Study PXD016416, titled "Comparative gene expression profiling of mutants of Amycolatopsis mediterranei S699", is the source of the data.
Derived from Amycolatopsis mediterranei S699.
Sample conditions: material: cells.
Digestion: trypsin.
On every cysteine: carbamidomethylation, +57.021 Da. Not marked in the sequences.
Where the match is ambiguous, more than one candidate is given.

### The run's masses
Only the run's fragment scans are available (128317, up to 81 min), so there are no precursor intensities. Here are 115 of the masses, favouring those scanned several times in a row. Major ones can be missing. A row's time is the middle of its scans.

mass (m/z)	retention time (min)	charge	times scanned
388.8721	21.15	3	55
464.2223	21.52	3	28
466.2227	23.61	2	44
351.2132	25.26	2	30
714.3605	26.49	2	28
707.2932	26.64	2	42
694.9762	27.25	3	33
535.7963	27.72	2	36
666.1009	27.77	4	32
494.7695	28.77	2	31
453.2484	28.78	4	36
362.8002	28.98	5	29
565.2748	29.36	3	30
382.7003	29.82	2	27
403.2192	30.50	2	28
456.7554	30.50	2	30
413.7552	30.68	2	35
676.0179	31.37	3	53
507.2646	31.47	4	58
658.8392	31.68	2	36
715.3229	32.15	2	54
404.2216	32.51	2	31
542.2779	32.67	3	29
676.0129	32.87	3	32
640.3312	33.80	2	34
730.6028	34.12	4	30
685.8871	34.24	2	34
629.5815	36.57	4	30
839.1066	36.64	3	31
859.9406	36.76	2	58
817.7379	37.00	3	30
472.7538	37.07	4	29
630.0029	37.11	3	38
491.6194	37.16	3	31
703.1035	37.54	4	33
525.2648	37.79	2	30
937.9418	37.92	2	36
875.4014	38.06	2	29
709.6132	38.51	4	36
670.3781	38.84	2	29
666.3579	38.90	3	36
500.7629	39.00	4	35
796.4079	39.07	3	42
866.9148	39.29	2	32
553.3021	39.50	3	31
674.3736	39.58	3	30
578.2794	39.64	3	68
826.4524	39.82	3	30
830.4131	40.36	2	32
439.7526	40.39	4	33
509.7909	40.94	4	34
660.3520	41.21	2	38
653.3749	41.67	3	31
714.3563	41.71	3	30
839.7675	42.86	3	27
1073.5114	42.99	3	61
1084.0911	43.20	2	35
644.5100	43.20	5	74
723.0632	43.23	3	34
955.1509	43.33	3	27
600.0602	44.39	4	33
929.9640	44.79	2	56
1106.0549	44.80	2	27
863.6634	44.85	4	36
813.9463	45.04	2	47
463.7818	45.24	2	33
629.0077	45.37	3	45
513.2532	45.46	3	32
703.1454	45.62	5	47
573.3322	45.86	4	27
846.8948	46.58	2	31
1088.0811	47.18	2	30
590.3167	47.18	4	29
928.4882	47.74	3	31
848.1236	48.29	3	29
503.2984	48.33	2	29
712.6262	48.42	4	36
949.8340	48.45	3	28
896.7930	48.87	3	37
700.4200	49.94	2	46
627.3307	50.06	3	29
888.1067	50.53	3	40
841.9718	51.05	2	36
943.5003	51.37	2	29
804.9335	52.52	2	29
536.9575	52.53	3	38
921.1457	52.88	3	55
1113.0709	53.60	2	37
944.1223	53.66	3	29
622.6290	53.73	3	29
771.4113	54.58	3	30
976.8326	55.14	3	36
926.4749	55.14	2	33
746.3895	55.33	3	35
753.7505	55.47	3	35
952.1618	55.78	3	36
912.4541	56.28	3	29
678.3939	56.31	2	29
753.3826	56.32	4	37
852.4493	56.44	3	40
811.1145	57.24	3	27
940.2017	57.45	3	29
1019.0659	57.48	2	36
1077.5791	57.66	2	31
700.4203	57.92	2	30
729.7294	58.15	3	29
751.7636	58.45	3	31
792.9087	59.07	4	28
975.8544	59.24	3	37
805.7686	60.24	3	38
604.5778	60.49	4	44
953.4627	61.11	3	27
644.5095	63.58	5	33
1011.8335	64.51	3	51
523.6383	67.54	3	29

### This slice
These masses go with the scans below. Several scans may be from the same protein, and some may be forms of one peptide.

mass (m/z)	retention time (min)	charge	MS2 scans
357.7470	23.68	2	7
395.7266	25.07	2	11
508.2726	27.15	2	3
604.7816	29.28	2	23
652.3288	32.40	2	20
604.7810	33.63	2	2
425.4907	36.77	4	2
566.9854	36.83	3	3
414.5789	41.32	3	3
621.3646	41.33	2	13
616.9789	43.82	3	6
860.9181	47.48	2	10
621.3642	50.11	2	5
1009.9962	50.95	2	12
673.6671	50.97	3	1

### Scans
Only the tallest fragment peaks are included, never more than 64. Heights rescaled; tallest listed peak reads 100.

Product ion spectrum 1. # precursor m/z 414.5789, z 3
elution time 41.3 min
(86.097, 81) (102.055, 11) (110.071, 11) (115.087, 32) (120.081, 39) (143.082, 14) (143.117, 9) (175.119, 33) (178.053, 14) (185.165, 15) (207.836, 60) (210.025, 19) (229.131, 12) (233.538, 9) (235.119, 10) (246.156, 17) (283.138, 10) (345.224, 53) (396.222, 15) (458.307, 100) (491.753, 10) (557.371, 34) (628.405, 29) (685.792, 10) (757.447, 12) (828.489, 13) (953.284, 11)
What each peak is:
175.119 y1 +R
246.156 y2 +A
345.224 y3 +V
458.307 y4 +I
557.371 y5 +V
628.405 y6 +A
757.447 y7 +E
828.489 y8 +A
143.082 b2 +AA
229.131 y2-NH3
283.138 b4-H2O
396.222 b5-H2O
115.087 a2
86.097 immonium L/I
102.055 immonium E
Potential peptides:
* AAGTIAEAVIVAR (confidence 0.99)
Protein: Probable cytosol aminopeptidase (pepA, A0A9R0U7J2)

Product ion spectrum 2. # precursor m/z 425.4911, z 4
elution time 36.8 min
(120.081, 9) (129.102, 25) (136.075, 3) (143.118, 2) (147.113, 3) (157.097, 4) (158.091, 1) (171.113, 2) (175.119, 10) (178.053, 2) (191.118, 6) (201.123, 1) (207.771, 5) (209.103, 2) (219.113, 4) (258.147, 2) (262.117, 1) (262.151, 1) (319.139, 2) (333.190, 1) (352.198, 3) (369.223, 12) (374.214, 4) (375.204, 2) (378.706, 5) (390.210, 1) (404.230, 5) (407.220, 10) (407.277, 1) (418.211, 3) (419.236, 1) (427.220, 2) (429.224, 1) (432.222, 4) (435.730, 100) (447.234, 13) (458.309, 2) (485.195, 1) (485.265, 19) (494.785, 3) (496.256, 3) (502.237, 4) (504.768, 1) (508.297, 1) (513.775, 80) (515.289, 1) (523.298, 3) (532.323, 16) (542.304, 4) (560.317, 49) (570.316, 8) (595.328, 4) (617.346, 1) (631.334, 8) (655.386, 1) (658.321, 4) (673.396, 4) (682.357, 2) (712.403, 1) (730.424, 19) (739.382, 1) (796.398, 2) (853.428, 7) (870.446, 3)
What each peak is:
175.119 y1 +R
369.223 y3 +PP
378.706 y7(2+)
407.220 y8(2+) +G
870.446 y9 +G
435.730 y9(2+)
485.265 y10(2+) +V
513.775 y11(2+) +G
570.316 y12(2+) +L
333.190 b3 +KGF
390.210 b4 +G
447.234 b5 +G
560.317 b6 +I
673.396 b7 +L
730.424 b8 +G
158.091 y1-NH3
352.198 y3-NH3
508.297 y4-NH3
595.328 y5-NH3
682.357 y6-NH3
739.382 y7-NH3
796.398 y8-NH3
853.428 y9-NH3
427.220 y9-NH3(2+)
504.768 y11-H2O(2+)
429.224 b5-H2O
542.304 b6-H2O
655.386 b7-H2O
712.403 b8-H2O
419.236 a5
532.323 a6
129.102 internal GV-CO
143.118 internal GI-CO
157.097 internal GV
171.113 internal GI
262.117 internal GFG
319.139 internal GFGG
375.204 internal FGGI
120.081 immonium F
Potential peptides:
* KGFGGILGVGGGSSRPPR (confidence 0.99)
Protein: Probable cytosol aminopeptidase (pepA, A0A9R0U7J2)

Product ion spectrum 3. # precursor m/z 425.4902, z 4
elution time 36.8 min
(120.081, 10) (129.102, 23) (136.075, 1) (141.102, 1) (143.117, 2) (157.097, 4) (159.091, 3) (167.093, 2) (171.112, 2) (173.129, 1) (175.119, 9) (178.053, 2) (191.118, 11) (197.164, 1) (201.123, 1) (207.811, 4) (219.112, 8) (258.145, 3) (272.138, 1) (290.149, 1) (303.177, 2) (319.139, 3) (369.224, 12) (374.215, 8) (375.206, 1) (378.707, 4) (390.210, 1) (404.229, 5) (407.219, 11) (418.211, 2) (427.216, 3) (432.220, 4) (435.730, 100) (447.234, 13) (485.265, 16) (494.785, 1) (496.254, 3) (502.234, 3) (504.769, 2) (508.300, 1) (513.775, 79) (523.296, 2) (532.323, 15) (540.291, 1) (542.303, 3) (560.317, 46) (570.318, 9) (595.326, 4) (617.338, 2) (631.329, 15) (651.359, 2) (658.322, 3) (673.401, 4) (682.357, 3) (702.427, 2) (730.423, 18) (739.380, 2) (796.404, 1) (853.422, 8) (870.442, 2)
Same precursor as scan 2 and at about the same time. Recurring here: scan 2's y3, y7(2+), y8(2+), y9, y9(2+), y10(2+), y11(2+) and y12(2+).
What each peak is:
175.119 y1 +R
369.224 y3 +PP
378.707 y7(2+)
407.219 y8(2+) +G
870.442 y9 +G
435.730 y9(2+)
485.265 y10(2+) +V
513.775 y11(2+) +G
570.318 y12(2+) +L
390.210 b4
447.234 b5 +G
560.317 b6 +I
673.401 b7 +L
730.423 b8 +G
508.300 y4-NH3
595.326 y5-NH3
682.357 y6-NH3
739.380 y7-NH3
796.404 y8-NH3
853.422 y9-NH3
427.216 y9-NH3(2+)
504.769 y11-H2O(2+)
542.303 b6-H2O
532.323 a6
702.427 a8
129.102 internal GV-CO
143.117 internal GI-CO
157.097 internal GV
171.112 internal GI
319.139 internal GFGG
120.081 immonium F
Potential peptides:
* KGFGGILGVGGGSSRPPR (confidence 0.99)
Protein: Probable cytosol aminopeptidase (pepA, A0A9R0U7J2)

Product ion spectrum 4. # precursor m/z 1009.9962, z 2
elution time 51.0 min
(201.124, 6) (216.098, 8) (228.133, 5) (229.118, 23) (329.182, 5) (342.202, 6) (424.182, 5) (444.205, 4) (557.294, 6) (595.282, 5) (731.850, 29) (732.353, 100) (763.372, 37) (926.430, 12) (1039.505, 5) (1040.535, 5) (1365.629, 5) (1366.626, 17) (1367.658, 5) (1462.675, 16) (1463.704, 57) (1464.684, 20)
What each peak is:
595.282 y5
763.372 y7 +PA
926.430 y8 +Y
1039.505 y9 +L
1365.629 y12 +PND
1462.675 y13 +P
731.850 y13(2+)
229.118 b2 +DL
342.202 b3 +I
557.294 b5 +NT
201.124 a2
329.182 internal INT
424.182 internal PPND
Potential peptides:
* DLINTPPNDLYPASFADR (confidence 0.90)
Protein: Probable cytosol aminopeptidase (pepA, A0A9R0U7J2)

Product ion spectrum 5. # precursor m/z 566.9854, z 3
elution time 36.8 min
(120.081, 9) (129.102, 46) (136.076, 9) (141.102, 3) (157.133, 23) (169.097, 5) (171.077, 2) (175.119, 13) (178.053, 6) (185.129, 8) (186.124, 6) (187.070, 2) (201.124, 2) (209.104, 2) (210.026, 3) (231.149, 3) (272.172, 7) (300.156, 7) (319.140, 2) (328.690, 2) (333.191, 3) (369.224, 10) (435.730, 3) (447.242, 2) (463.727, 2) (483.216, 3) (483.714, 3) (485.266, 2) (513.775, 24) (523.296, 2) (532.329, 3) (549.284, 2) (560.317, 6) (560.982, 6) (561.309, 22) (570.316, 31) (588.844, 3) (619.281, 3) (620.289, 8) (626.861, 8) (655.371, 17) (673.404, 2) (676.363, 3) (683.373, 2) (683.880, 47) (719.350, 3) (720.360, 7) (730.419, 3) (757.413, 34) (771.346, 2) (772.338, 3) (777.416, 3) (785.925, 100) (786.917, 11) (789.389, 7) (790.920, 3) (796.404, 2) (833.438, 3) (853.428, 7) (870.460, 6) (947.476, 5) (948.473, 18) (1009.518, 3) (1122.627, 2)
The same neutral mass as scan 2, in a different charge state and at about the same time. Recurring here: scan 2's b8, y1, y3, y9, y9(2+), y10(2+), y11(2+) and y12(2+).
What each peak is:
175.119 y1 +R
272.172 y2 +P
369.224 y3 +P
870.460 y9
435.730 y9(2+)
485.266 y10(2+) +V
513.775 y11(2+) +G
570.316 y12(2+) +L
626.861 y13(2+) +I
655.371 y14(2+) +G
683.880 y15(2+) +G
757.413 y16(2+) +F
785.925 y17(2+) +G
186.124 b2 +KG
333.191 b3 +F
560.317 b6 +GGI
673.404 b7 +L
730.419 b8 +G
796.404 y8-NH3
853.428 y9-NH3
1009.518 y11-NH3
777.416 y17-NH3(2+)
169.097 b2-NH3
328.690 b7-NH3(2+)
560.982 precursor-H2O(3+)
561.309 precursor-NH3(3+)
319.140 internal GFGG
120.081 immonium F
Potential peptides:
* KGFGGILGVGGGSSRPPR (confidence 0.99)
Protein: Probable cytosol aminopeptidase (pepA, A0A9R0U7J2)

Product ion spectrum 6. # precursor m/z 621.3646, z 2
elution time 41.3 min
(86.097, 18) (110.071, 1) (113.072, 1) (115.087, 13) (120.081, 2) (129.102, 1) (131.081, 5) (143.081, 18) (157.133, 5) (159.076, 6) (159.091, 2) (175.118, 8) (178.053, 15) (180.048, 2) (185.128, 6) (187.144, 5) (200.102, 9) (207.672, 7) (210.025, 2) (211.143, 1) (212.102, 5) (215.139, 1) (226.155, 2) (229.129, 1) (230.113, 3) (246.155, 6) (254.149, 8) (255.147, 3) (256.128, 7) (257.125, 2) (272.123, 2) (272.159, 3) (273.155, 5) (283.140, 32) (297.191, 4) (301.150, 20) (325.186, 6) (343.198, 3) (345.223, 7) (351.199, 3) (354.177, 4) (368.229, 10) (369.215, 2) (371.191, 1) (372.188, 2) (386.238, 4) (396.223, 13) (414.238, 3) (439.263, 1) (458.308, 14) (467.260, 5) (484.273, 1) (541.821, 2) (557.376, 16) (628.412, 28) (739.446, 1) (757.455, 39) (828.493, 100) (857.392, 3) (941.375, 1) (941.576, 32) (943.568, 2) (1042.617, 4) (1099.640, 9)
The same neutral mass as scan 1, at another charge and at about the same time. Shared peaks include that scan's y1, y2, y3, y4, y5, y6, y7 and y8.
What each peak is:
175.118 y1 +R
246.155 y2 +A
345.223 y3 +V
458.308 y4 +I
557.376 y5 +V
628.412 y6 +A
757.455 y7 +E
828.493 y8 +A
941.576 y9 +I
1042.617 y10 +T
1099.640 y11 +G
143.081 b2 +AA
200.102 b3 +G
301.150 b4 +T
414.238 b5 +I
229.129 y2-NH3
739.446 y7-H2O
283.140 b4-H2O
396.223 b5-H2O
467.260 b6-H2O
115.087 a2
273.155 a4
386.238 a5
131.081 internal GT-CO
157.133 internal IA-CO
159.076 internal GT
185.128 internal IA
187.144 internal TI-CO
212.102 internal AGT-H2O
215.139 internal TI
230.113 internal AGT
254.149 internal GTI-H2O
272.123 internal AEA
272.159 internal GTI
343.198 internal AGTI
371.191 internal AEAV
86.097 immonium L/I
Potential peptides:
* AAGTIAEAVIVAR (confidence 0.99)
Protein: Probable cytosol aminopeptidase (pepA, A0A9R0U7J2)

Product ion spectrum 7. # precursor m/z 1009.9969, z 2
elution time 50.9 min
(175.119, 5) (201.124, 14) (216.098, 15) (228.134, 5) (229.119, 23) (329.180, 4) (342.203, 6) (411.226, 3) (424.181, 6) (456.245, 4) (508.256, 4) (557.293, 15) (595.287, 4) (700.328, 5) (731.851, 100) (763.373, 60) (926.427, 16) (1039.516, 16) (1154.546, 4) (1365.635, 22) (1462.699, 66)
The same precursor as scan 4 and at about the same time. Shared peaks include scan 4's b5, y5, y7, y8, y9, y12, y13 and y13(2+).
What each peak is:
175.119 y1 +R
508.256 y4 +FAD
595.287 y5 +S
763.373 y7 +PA
926.427 y8 +Y
1039.516 y9 +L
1154.546 y10 +D
1365.635 y12 +PN
1462.699 y13 +P
731.851 y13(2+)
229.119 b2 +DL
342.203 b3 +I
456.245 b4 +N
557.293 b5 +T
201.124 a2
216.098 internal NT
228.134 internal IN
329.180 internal INT
424.181 internal PPND
700.328 internal PPNDLY
Potential peptides:
* DLINTPPNDLYPASFADR (confidence 0.99)
Protein: Probable cytosol aminopeptidase (pepA, A0A9R0U7J2)

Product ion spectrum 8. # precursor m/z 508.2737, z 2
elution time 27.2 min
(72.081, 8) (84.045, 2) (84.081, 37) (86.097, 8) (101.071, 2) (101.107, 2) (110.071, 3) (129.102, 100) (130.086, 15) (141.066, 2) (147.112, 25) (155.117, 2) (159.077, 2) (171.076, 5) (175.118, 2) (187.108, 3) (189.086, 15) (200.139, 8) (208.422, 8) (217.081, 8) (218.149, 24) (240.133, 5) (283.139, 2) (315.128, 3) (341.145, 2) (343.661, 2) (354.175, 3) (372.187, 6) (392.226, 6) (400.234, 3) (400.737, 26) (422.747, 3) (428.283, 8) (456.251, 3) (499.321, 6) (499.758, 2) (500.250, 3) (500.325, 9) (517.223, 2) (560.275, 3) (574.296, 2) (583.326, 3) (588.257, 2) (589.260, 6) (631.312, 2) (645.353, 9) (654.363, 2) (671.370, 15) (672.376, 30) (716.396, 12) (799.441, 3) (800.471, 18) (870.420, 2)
What each peak is:
147.112 y1 +K
218.149 y2 +A
428.283 y4 +PL
499.321 y5 +A
671.370 y7 +GD
400.234 y8(2+) +K
217.081 b2 +SE
517.223 b5 +KGD
588.257 b6 +A
129.102 y1-H2O
130.086 y1-NH3
200.139 y2-H2O
189.086 a2
499.758 precursor-NH3(2+)
341.145 internal GDAP
372.187 internal KGDA
84.045 immonium E-H2O
84.081 immonium K-NH3
86.097 immonium L/I
101.107 immonium K
Potential peptides:
* SEKGDAPLAK (confidence 0.99)
Protein: Probable cytosol aminopeptidase (pepA, A0A9R0U7J2)

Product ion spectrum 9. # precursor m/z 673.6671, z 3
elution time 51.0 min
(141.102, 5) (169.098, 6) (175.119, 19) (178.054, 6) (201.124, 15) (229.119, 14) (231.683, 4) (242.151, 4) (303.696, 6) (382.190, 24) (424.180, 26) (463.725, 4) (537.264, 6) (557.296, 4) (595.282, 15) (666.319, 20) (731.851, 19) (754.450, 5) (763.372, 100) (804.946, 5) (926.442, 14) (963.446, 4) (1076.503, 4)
Same neutral mass as scan 7, in a different charge state and at about the same time. The peaks in common include scan 7's b2, b5, y1, y5, y7, y8 and y13(2+).
What each peak is:
175.119 y1 +R
595.282 y5
666.319 y6 +A
763.372 y7 +P
382.190 y7(2+)
926.442 y8 +Y
463.725 y8(2+)
731.851 y13(2+)
229.119 b2 +DL
557.296 b5 +INT
963.446 b9-NH3
201.124 a2
141.102 internal PA-CO
169.098 internal PA
424.180 internal PPND
537.264 internal PPNDL
Potential peptides:
* DLINTPPNDLYPASFADR (confidence 0.90)
Protein: Probable cytosol aminopeptidase (pepA, A0A9R0U7J2)

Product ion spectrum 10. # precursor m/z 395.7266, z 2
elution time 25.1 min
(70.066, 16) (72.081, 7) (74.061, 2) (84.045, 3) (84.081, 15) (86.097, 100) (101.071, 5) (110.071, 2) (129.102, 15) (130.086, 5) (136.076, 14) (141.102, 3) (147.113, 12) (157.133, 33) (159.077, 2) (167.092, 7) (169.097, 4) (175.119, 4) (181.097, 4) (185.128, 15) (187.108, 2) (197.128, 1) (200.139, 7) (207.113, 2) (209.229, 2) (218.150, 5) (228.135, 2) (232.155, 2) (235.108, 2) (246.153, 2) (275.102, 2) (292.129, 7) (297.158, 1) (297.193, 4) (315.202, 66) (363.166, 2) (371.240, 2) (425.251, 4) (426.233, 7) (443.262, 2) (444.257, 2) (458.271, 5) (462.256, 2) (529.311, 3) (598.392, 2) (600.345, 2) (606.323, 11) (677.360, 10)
What each peak is:
147.113 y1 +K
218.150 y2 +A
315.202 y3 +P
443.262 y4 +Q
606.323 y5 +Y
677.360 y6 +A
185.128 b2 +LA
129.102 y1-H2O
130.086 y1-NH3
200.139 y2-H2O
297.193 y3-H2O
425.251 y4-H2O
426.233 y4-NH3
157.133 a2
141.102 internal PA-CO
169.097 internal PA
207.113 internal AY-CO
235.108 internal AY
292.129 internal YQ
297.158 internal QPA
363.166 internal AYQ
70.066 immonium P
84.045 immonium Q-NH3
84.081 immonium K-NH3
86.097 immonium L/I
101.071 immonium Q
136.076 immonium Y
Potential peptides:
* LAYQPAK (confidence 0.99)
Protein: Probable cytosol aminopeptidase (pepA, A0A9R0U7J2)

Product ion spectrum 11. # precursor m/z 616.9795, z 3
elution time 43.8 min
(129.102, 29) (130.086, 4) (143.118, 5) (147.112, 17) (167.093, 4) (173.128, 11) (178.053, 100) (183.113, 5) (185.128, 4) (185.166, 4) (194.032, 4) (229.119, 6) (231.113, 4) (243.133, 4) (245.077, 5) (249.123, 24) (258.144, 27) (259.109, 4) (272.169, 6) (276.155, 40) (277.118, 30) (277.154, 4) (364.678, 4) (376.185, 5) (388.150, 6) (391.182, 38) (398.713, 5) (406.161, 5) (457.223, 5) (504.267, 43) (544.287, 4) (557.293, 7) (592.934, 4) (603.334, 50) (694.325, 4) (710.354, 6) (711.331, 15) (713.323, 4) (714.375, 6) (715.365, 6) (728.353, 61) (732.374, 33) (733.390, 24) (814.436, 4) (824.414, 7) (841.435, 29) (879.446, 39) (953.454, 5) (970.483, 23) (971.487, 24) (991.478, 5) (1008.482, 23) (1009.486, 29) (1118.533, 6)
What each peak is:
147.112 y1 +K
276.155 y2 +E
391.182 y3 +D
504.267 y4 +L
603.334 y5 +V
732.374 y6 +E
879.446 y7 +F
1008.482 y8 +E
557.293 b5
728.353 b7 +NG
364.678 b7(2+)
841.435 b8 +L
970.483 b9 +E
129.102 y1-H2O
130.086 y1-NH3
258.144 y2-H2O
714.375 y6-H2O
710.354 b7-H2O
711.331 b7-NH3
824.414 b8-NH3
953.454 b9-NH3
185.128 internal LA
229.119 internal EV
243.133 internal LE
245.077 internal ED
249.123 internal EF-CO
259.109 internal EF-H2O
277.118 internal EF
376.185 internal FEV
388.150 internal EFE-H2O
406.161 internal EFE
971.487 b9 13C
Potential peptides:
* KLAEDNGLEFEVLDEK (confidence 0.99)
Protein: Probable cytosol aminopeptidase (pepA, A0A9R0U7J2)

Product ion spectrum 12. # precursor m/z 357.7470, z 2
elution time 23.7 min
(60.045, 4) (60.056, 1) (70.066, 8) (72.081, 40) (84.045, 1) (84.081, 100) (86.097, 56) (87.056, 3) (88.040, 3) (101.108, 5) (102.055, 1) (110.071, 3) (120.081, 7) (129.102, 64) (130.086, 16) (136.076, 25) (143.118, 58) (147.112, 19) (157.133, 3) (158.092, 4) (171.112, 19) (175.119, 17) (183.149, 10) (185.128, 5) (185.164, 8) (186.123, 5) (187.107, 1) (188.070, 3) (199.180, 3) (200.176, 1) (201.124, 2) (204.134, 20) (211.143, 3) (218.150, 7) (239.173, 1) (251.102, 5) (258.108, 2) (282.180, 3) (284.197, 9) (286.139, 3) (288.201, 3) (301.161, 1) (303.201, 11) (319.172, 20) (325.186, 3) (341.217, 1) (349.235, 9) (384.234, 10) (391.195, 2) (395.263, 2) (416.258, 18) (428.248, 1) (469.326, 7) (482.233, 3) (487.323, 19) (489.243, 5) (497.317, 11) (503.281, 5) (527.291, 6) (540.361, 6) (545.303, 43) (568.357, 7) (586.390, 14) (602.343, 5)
What each peak is:
147.112 y1 +K
204.134 y2 +G
303.201 y3 +V
487.323 y5 +AL
586.390 y6 +V
129.102 y1-H2O
130.086 y1-NH3
186.123 y2-H2O
187.107 y2-NH3
211.143 b2-NH3
282.180 b3-NH3
395.263 b4-NH3
101.108 a1
200.176 a2
349.235 precursor-NH3(2+)
284.197 internal VAL
341.217 internal ALVG
72.081 immonium V
84.081 immonium K-NH3
86.097 immonium L/I
Potential peptides:
* KVALVGK (confidence 0.99)
Protein: Probable cytosol aminopeptidase (pepA, A0A9R0U7J2)

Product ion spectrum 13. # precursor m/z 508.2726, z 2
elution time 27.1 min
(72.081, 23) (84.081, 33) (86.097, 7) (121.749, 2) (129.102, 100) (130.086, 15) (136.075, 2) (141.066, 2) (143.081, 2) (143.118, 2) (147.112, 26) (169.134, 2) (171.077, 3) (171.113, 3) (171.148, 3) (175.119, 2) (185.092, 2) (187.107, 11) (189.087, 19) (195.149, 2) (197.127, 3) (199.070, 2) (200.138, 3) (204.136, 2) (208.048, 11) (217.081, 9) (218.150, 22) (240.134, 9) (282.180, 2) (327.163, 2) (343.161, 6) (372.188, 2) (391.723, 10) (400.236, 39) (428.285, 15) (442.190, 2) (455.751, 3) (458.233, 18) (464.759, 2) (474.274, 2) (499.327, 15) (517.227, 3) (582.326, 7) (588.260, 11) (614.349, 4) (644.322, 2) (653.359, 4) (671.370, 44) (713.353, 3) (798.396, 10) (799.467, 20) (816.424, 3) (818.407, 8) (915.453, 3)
The same precursor as scan 8 and at about the same time. The peaks in common include scan 8's b5, b6, y1, y2, y4, y5, y7 and y8(2+).
What each peak is:
147.112 y1 +K
218.150 y2 +A
428.285 y4 +PL
499.327 y5 +A
614.349 y6 +D
671.370 y7 +G
799.467 y8 +K
400.236 y8(2+)
464.759 y9(2+) +E
217.081 b2 +SE
517.227 b5 +KGD
588.260 b6 +A
343.161 b7(2+) +P
798.396 b8 +L
129.102 y1-H2O
130.086 y1-NH3
200.138 y2-H2O
653.359 y7-H2O
391.723 y8-NH3(2+)
455.751 y9-H2O(2+)
199.070 b2-H2O
327.163 b3-H2O
189.087 a2
282.180 internal APL
372.188 internal KGDA
84.081 immonium K-NH3
86.097 immonium L/I
Potential peptides:
* SEKGDAPLAK (confidence 0.99)
Protein: Probable cytosol aminopeptidase (pepA, A0A9R0U7J2)

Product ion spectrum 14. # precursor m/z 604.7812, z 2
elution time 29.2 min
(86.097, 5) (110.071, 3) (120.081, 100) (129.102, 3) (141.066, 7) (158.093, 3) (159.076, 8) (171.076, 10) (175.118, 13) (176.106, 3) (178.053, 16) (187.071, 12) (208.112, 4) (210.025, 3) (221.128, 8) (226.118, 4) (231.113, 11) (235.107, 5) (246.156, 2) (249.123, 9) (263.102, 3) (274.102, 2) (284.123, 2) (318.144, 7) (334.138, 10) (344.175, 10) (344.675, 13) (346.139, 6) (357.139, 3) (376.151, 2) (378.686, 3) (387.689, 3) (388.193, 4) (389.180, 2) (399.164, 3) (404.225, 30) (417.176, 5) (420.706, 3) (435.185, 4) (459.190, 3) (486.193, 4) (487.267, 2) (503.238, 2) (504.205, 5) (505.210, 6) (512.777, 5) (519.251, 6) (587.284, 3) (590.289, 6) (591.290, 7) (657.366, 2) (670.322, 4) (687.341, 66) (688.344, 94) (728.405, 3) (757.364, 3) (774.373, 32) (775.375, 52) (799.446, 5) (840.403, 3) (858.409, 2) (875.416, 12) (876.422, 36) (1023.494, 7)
What each peak is:
175.118 y1 +R
246.156 y2 +A
404.225 y4 +GT
519.251 y5 +D
590.289 y6 +A
687.341 y7 +P
344.175 y7(2+)
774.373 y8 +S
387.689 y8(2+)
875.416 y9 +T
187.071 b2 +AD
334.138 b3 +F
435.185 b4 +T
158.093 y1-NH3
378.686 y8-H2O(2+)
503.238 y10-NH3(2+)
417.176 b4-H2O
504.205 b5-H2O
159.076 a2
221.128 internal FT-CO
231.113 internal FT-H2O
235.107 internal DF-CO
249.123 internal FT
263.102 internal DF
274.102 internal DGT
284.123 internal PAD
120.081 immonium F
Potential peptides:
* ADFTSPADGTAR (confidence 0.99)
Protein: Probable cytosol aminopeptidase (pepA, A0A9R0U7J2)

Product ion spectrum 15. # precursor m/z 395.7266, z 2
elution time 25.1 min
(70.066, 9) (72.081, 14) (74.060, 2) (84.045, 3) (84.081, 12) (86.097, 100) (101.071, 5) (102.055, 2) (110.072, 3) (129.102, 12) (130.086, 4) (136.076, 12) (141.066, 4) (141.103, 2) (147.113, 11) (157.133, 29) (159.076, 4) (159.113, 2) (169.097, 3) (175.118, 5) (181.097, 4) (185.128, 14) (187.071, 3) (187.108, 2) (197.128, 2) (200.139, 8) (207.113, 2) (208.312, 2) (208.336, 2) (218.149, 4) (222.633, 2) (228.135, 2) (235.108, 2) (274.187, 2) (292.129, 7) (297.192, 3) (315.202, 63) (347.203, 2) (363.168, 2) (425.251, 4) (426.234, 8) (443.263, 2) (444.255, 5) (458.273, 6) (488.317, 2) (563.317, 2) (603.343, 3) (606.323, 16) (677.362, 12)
Same precursor as scan 10 and at about the same time. The peaks in common include scan 10's b2, y1, y2, y3, y4, y5 and y6.
What each peak is:
147.113 y1 +K
218.149 y2 +A
315.202 y3 +P
443.263 y4 +Q
606.323 y5 +Y
677.362 y6 +A
185.128 b2 +LA
129.102 y1-H2O
130.086 y1-NH3
200.139 y2-H2O
297.192 y3-H2O
425.251 y4-H2O
426.234 y4-NH3
157.133 a2
141.103 internal PA-CO
169.097 internal PA
207.113 internal AY-CO
235.108 internal AY
292.129 internal YQ
363.168 internal AYQ
70.066 immonium P
84.045 immonium Q-NH3
84.081 immonium K-NH3
86.097 immonium L/I
101.071 immonium Q
136.076 immonium Y
Potential peptides:
* LAYQPAK (confidence 0.99)
Protein: Probable cytosol aminopeptidase (pepA, A0A9R0U7J2)

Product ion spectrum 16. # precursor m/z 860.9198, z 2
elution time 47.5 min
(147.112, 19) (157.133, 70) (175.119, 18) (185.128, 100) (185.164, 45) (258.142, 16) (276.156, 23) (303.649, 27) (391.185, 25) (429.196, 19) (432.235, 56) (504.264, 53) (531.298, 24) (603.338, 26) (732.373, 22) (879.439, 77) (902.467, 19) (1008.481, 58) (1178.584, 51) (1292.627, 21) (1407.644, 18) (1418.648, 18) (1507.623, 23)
Relative to scan 11, this peptide measures about 128.09 Da lighter. Recurring here: scan 11's y1, y2, y3, y4, y5, y6, y7 and y8. Moved by the same mass: scan 11's b5 to 429.196 (b4 here).
What each peak is:
147.112 y1 +K
276.156 y2 +E
391.185 y3 +D
504.264 y4 +L
603.338 y5 +V
732.373 y6 +E
879.439 y7 +F
1008.481 y8 +E
1178.584 y10 +GL
1292.627 y11 +N
1407.644 y12 +D
185.128 b2 +LA
429.196 b4 +ED
258.142 y2-H2O
157.133 a2
Potential peptides:
* LAEDNGLEFEVLDEK (confidence 0.99)
Protein: Probable cytosol aminopeptidase (pepA, A0A9R0U7J2)

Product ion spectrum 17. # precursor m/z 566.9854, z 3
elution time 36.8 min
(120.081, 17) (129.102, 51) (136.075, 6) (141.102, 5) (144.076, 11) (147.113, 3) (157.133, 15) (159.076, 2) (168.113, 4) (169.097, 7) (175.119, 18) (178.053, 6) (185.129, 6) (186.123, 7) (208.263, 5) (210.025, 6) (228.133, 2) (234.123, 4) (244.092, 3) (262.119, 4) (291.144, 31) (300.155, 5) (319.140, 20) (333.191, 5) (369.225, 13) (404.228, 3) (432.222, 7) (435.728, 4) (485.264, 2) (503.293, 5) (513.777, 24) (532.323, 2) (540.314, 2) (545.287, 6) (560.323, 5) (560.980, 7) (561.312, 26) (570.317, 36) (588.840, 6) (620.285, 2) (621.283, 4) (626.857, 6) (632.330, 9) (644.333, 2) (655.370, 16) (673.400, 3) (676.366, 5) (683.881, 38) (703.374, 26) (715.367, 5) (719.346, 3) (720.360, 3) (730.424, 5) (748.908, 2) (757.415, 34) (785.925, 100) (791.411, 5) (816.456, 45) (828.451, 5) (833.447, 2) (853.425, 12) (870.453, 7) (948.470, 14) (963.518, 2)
Same precursor as scan 5 and at about the same time. The peaks in common include scan 5's y10(2+), y11(2+), y12(2+), y13(2+), y14(2+), y15(2+), y16(2+) and y17(2+).
What each peak is:
175.119 y1 +R
369.225 y3 +PP
870.453 y9
435.728 y9(2+)
485.264 y10(2+) +V
513.777 y11(2+) +G
570.317 y12(2+) +L
626.857 y13(2+) +I
655.370 y14(2+) +G
683.881 y15(2+) +G
757.415 y16(2+) +F
785.925 y17(2+) +G
186.123 b2 +KG
333.191 b3 +F
560.323 b6 +GGI
673.400 b7 +L
730.424 b8 +G
853.425 y9-NH3
748.908 y16-NH3(2+)
168.113 b2-H2O
169.097 b2-NH3
532.323 a6
560.980 precursor-H2O(3+)
561.312 precursor-NH3(3+)
228.133 internal GGI
262.119 internal GFG
319.140 internal GFGG
120.081 immonium F
Potential peptides:
* KGFGGILGVGGGSSRPPR (confidence 0.99)
Protein: Probable cytosol aminopeptidase (pepA, A0A9R0U7J2)

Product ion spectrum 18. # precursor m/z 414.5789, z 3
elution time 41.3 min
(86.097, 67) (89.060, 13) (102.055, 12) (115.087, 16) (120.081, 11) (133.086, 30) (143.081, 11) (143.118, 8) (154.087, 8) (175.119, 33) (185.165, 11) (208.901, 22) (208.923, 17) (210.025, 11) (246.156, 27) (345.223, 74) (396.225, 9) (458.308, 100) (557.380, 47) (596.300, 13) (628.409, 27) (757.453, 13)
The same precursor as scan 1 and at about the same time. Recurring here: scan 1's b2, y1, y2, y3, y4, y5, y6 and y7.
What each peak is:
175.119 y1 +R
246.156 y2 +A
345.223 y3 +V
458.308 y4 +I
557.380 y5 +V
628.409 y6 +A
757.453 y7 +E
143.081 b2 +AA
396.225 b5-H2O
596.300 b7-H2O
115.087 a2
86.097 immonium L/I
102.055 immonium E
Potential peptides:
* AAGTIAEAVIVAR (confidence 0.99)
Protein: Probable cytosol aminopeptidase (pepA, A0A9R0U7J2)

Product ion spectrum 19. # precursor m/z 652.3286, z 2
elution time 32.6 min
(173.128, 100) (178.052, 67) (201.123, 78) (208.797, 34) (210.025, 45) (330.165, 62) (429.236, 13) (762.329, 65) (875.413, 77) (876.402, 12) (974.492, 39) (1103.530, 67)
What each peak is:
762.329 y7
875.413 y8 +L
974.492 y9 +V
1103.530 y10 +E
201.123 b2 +TV
330.165 b3 +E
429.236 b4 +V
173.128 a2
Potential peptides:
* TVEVLNTDAEGR (confidence 0.90)
Protein: Probable cytosol aminopeptidase (pepA, A0A9R0U7J2)

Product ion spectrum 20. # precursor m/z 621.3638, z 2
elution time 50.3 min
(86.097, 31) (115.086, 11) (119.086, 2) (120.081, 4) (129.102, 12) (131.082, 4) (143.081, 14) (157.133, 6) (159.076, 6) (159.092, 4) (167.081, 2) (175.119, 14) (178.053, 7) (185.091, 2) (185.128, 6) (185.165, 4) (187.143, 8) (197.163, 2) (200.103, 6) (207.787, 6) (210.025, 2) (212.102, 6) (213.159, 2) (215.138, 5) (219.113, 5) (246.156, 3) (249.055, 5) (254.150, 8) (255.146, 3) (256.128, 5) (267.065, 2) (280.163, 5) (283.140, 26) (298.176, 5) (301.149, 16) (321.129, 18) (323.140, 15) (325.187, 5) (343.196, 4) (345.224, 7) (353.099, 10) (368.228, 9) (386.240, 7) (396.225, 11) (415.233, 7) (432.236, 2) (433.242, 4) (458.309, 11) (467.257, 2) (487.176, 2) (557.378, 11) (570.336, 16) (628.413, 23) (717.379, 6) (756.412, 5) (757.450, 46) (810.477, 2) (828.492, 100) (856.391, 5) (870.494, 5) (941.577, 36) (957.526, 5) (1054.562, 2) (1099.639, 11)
Same precursor as scan 6, but 9 min later. Recurring here: that scan's y3, y4, y5, y6, y7, y8, y9 and y11.
What each peak is:
175.119 y1 +R
246.156 y2 +A
345.224 y3 +V
458.309 y4 +I
557.378 y5 +V
628.413 y6 +A
757.450 y7 +E
828.492 y8 +A
941.577 y9 +I
1099.639 y11 +GT
143.081 b2 +AA
200.103 b3 +G
301.149 b4 +T
810.477 y8-H2O
283.140 b4-H2O
396.225 b5-H2O
467.257 b6-H2O
115.086 a2
131.082 internal GT-CO
157.133 internal IA-CO
159.076 internal GT
185.128 internal IA
185.165 internal VI-CO
187.143 internal TI-CO
213.159 internal VI
215.138 internal TI
343.196 internal AGTI
86.097 immonium L/I
Potential peptides:
* AAGTIAEAVIVAR (confidence 0.99)
Protein: Probable cytosol aminopeptidase (pepA, A0A9R0U7J2)

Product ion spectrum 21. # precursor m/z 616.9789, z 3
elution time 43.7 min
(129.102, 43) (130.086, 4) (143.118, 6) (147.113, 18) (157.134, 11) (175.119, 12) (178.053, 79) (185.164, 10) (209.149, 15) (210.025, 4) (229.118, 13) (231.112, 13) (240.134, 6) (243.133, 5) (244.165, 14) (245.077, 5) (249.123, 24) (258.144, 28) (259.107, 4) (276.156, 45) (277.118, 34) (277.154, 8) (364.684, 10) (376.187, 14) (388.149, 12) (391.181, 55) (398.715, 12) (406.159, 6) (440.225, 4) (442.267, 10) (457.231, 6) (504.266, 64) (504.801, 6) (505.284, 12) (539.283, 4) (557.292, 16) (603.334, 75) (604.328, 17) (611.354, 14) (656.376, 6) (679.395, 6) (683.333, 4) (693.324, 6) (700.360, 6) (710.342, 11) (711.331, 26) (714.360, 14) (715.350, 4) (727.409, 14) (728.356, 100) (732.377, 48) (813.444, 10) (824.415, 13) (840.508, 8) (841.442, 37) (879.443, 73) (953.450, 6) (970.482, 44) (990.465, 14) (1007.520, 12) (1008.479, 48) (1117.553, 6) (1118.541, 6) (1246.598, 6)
Same precursor as scan 11 and at about the same time. The peaks in common include scan 11's y1, y2, y3, y4, y5, y6, y7 and y8.
What each peak is:
147.113 y1 +K
276.156 y2 +E
391.181 y3 +D
504.266 y4 +L
603.334 y5 +V
732.377 y6 +E
879.443 y7 +F
440.225 y7(2+)
1008.479 y8 +E
442.267 b4
557.292 b5 +D
728.356 b7 +NG
364.684 b7(2+)
841.442 b8 +L
970.482 b9 +E
1117.553 b10 +F
1246.598 b11 +E
129.102 y1-H2O
130.086 y1-NH3
258.144 y2-H2O
714.360 y6-H2O
715.350 y6-NH3
990.465 y8-H2O
539.283 b5-H2O
710.342 b7-H2O
711.331 b7-NH3
824.415 b8-NH3
953.450 b9-NH3
700.360 a7
813.444 a8
229.118 internal EV
243.133 internal LE
245.077 internal ED
249.123 internal EF-CO
259.107 internal EF-H2O
277.118 internal EF
376.187 internal FEV
388.149 internal EFE-H2O
406.159 internal EFE
457.231 internal EVLD
Potential peptides:
* KLAEDNGLEFEVLDEK (confidence 0.99)
Protein: Probable cytosol aminopeptidase (pepA, A0A9R0U7J2)

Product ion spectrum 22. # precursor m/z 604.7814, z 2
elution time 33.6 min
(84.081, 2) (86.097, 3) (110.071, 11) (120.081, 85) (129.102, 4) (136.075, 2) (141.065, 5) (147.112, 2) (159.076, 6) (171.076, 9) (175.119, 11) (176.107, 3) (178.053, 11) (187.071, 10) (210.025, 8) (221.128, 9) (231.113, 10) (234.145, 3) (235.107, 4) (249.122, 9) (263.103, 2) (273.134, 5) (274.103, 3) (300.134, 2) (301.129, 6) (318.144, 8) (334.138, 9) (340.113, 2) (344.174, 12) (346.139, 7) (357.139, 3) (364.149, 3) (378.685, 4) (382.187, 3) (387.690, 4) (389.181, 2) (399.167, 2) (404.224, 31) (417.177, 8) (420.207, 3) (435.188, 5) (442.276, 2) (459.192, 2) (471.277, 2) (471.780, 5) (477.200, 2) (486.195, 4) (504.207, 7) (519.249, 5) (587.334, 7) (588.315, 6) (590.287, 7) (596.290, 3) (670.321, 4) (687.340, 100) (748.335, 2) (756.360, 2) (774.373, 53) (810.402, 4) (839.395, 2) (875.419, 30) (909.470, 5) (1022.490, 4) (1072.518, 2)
Same precursor as scan 14, but 4 min later. Shared peaks include scan 14's y4, y5, y6, y7, y7(2+), y8, y8(2+) and y9.
What each peak is:
175.119 y1 +R
404.224 y4 +GTA
519.249 y5 +D
590.287 y6 +A
687.340 y7 +P
344.174 y7(2+)
774.373 y8 +S
387.690 y8(2+)
875.419 y9 +T
1022.490 y10 +F
187.071 b2 +AD
334.138 b3 +F
435.188 b4 +T
756.360 y8-H2O
378.685 y8-H2O(2+)
417.177 b4-H2O
504.207 b5-H2O
159.076 a2
221.128 internal FT-CO
231.113 internal FT-H2O
235.107 internal DF-CO
249.122 internal FT
263.103 internal DF
274.103 internal DGT
346.139 internal DFT-H2O
364.149 internal DFT
120.081 immonium F
Potential peptides:
* ADFTSPADGTAR (confidence 0.99)
Protein: Probable cytosol aminopeptidase (pepA, A0A9R0U7J2)

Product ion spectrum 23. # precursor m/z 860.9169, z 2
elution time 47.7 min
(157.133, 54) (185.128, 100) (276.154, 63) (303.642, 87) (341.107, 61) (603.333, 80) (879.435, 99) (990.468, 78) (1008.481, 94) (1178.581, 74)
The same precursor as scan 16 and at about the same time. Shared peaks include that scan's b2, y2, y5, y7, y8 and y10.
What each peak is:
276.154 y2 +EK
603.333 y5 +VLD
879.435 y7 +FE
1008.481 y8 +E
1178.581 y10 +GL
185.128 b2 +LA
990.468 y8-H2O
157.133 a2
Potential peptides:
* LAEDNGLEFEVLDEK (confidence 0.90)
Protein: Probable cytosol aminopeptidase (pepA, A0A9R0U7J2)

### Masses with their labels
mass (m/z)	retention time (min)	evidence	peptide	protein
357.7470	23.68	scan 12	KVALVGK	pepA
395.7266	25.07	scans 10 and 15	LAYQPAK	pepA
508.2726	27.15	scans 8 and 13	SEKGDAPLAK	pepA
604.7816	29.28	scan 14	ADFTSPADGTAR	pepA
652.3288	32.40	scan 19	TVEVLNTDAEGR	pepA
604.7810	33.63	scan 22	ADFTSPADGTAR	pepA
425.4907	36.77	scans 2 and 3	KGFGGILGVGGGSSRPPR	pepA
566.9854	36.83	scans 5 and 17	KGFGGILGVGGGSSRPPR	pepA
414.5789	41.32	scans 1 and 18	AAGTIAEAVIVAR	pepA
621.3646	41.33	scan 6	AAGTIAEAVIVAR	pepA
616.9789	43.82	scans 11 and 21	KLAEDNGLEFEVLDEK	pepA
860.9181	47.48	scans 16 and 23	LAEDNGLEFEVLDEK	pepA
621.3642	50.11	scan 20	AAGTIAEAVIVAR	pepA
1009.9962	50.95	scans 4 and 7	DLINTPPNDLYPASFADR	pepA
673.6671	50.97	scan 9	DLINTPPNDLYPASFADR	pepA

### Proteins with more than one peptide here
- Scans 1, 2, 3, 4, 5, 6, 7, 8, 9, 10, 11, 12, 13, 14, 15, 16, 17, 18, 19, 20, 21, 22 and 23: 10 peptides of Probable cytosol aminopeptidase (pepA, A0A9R0U7J2). These scans cover residues 144-165, 173-203, 206-221, 226-243, 247-253, 257-263 and 338-349 of its 499 residues.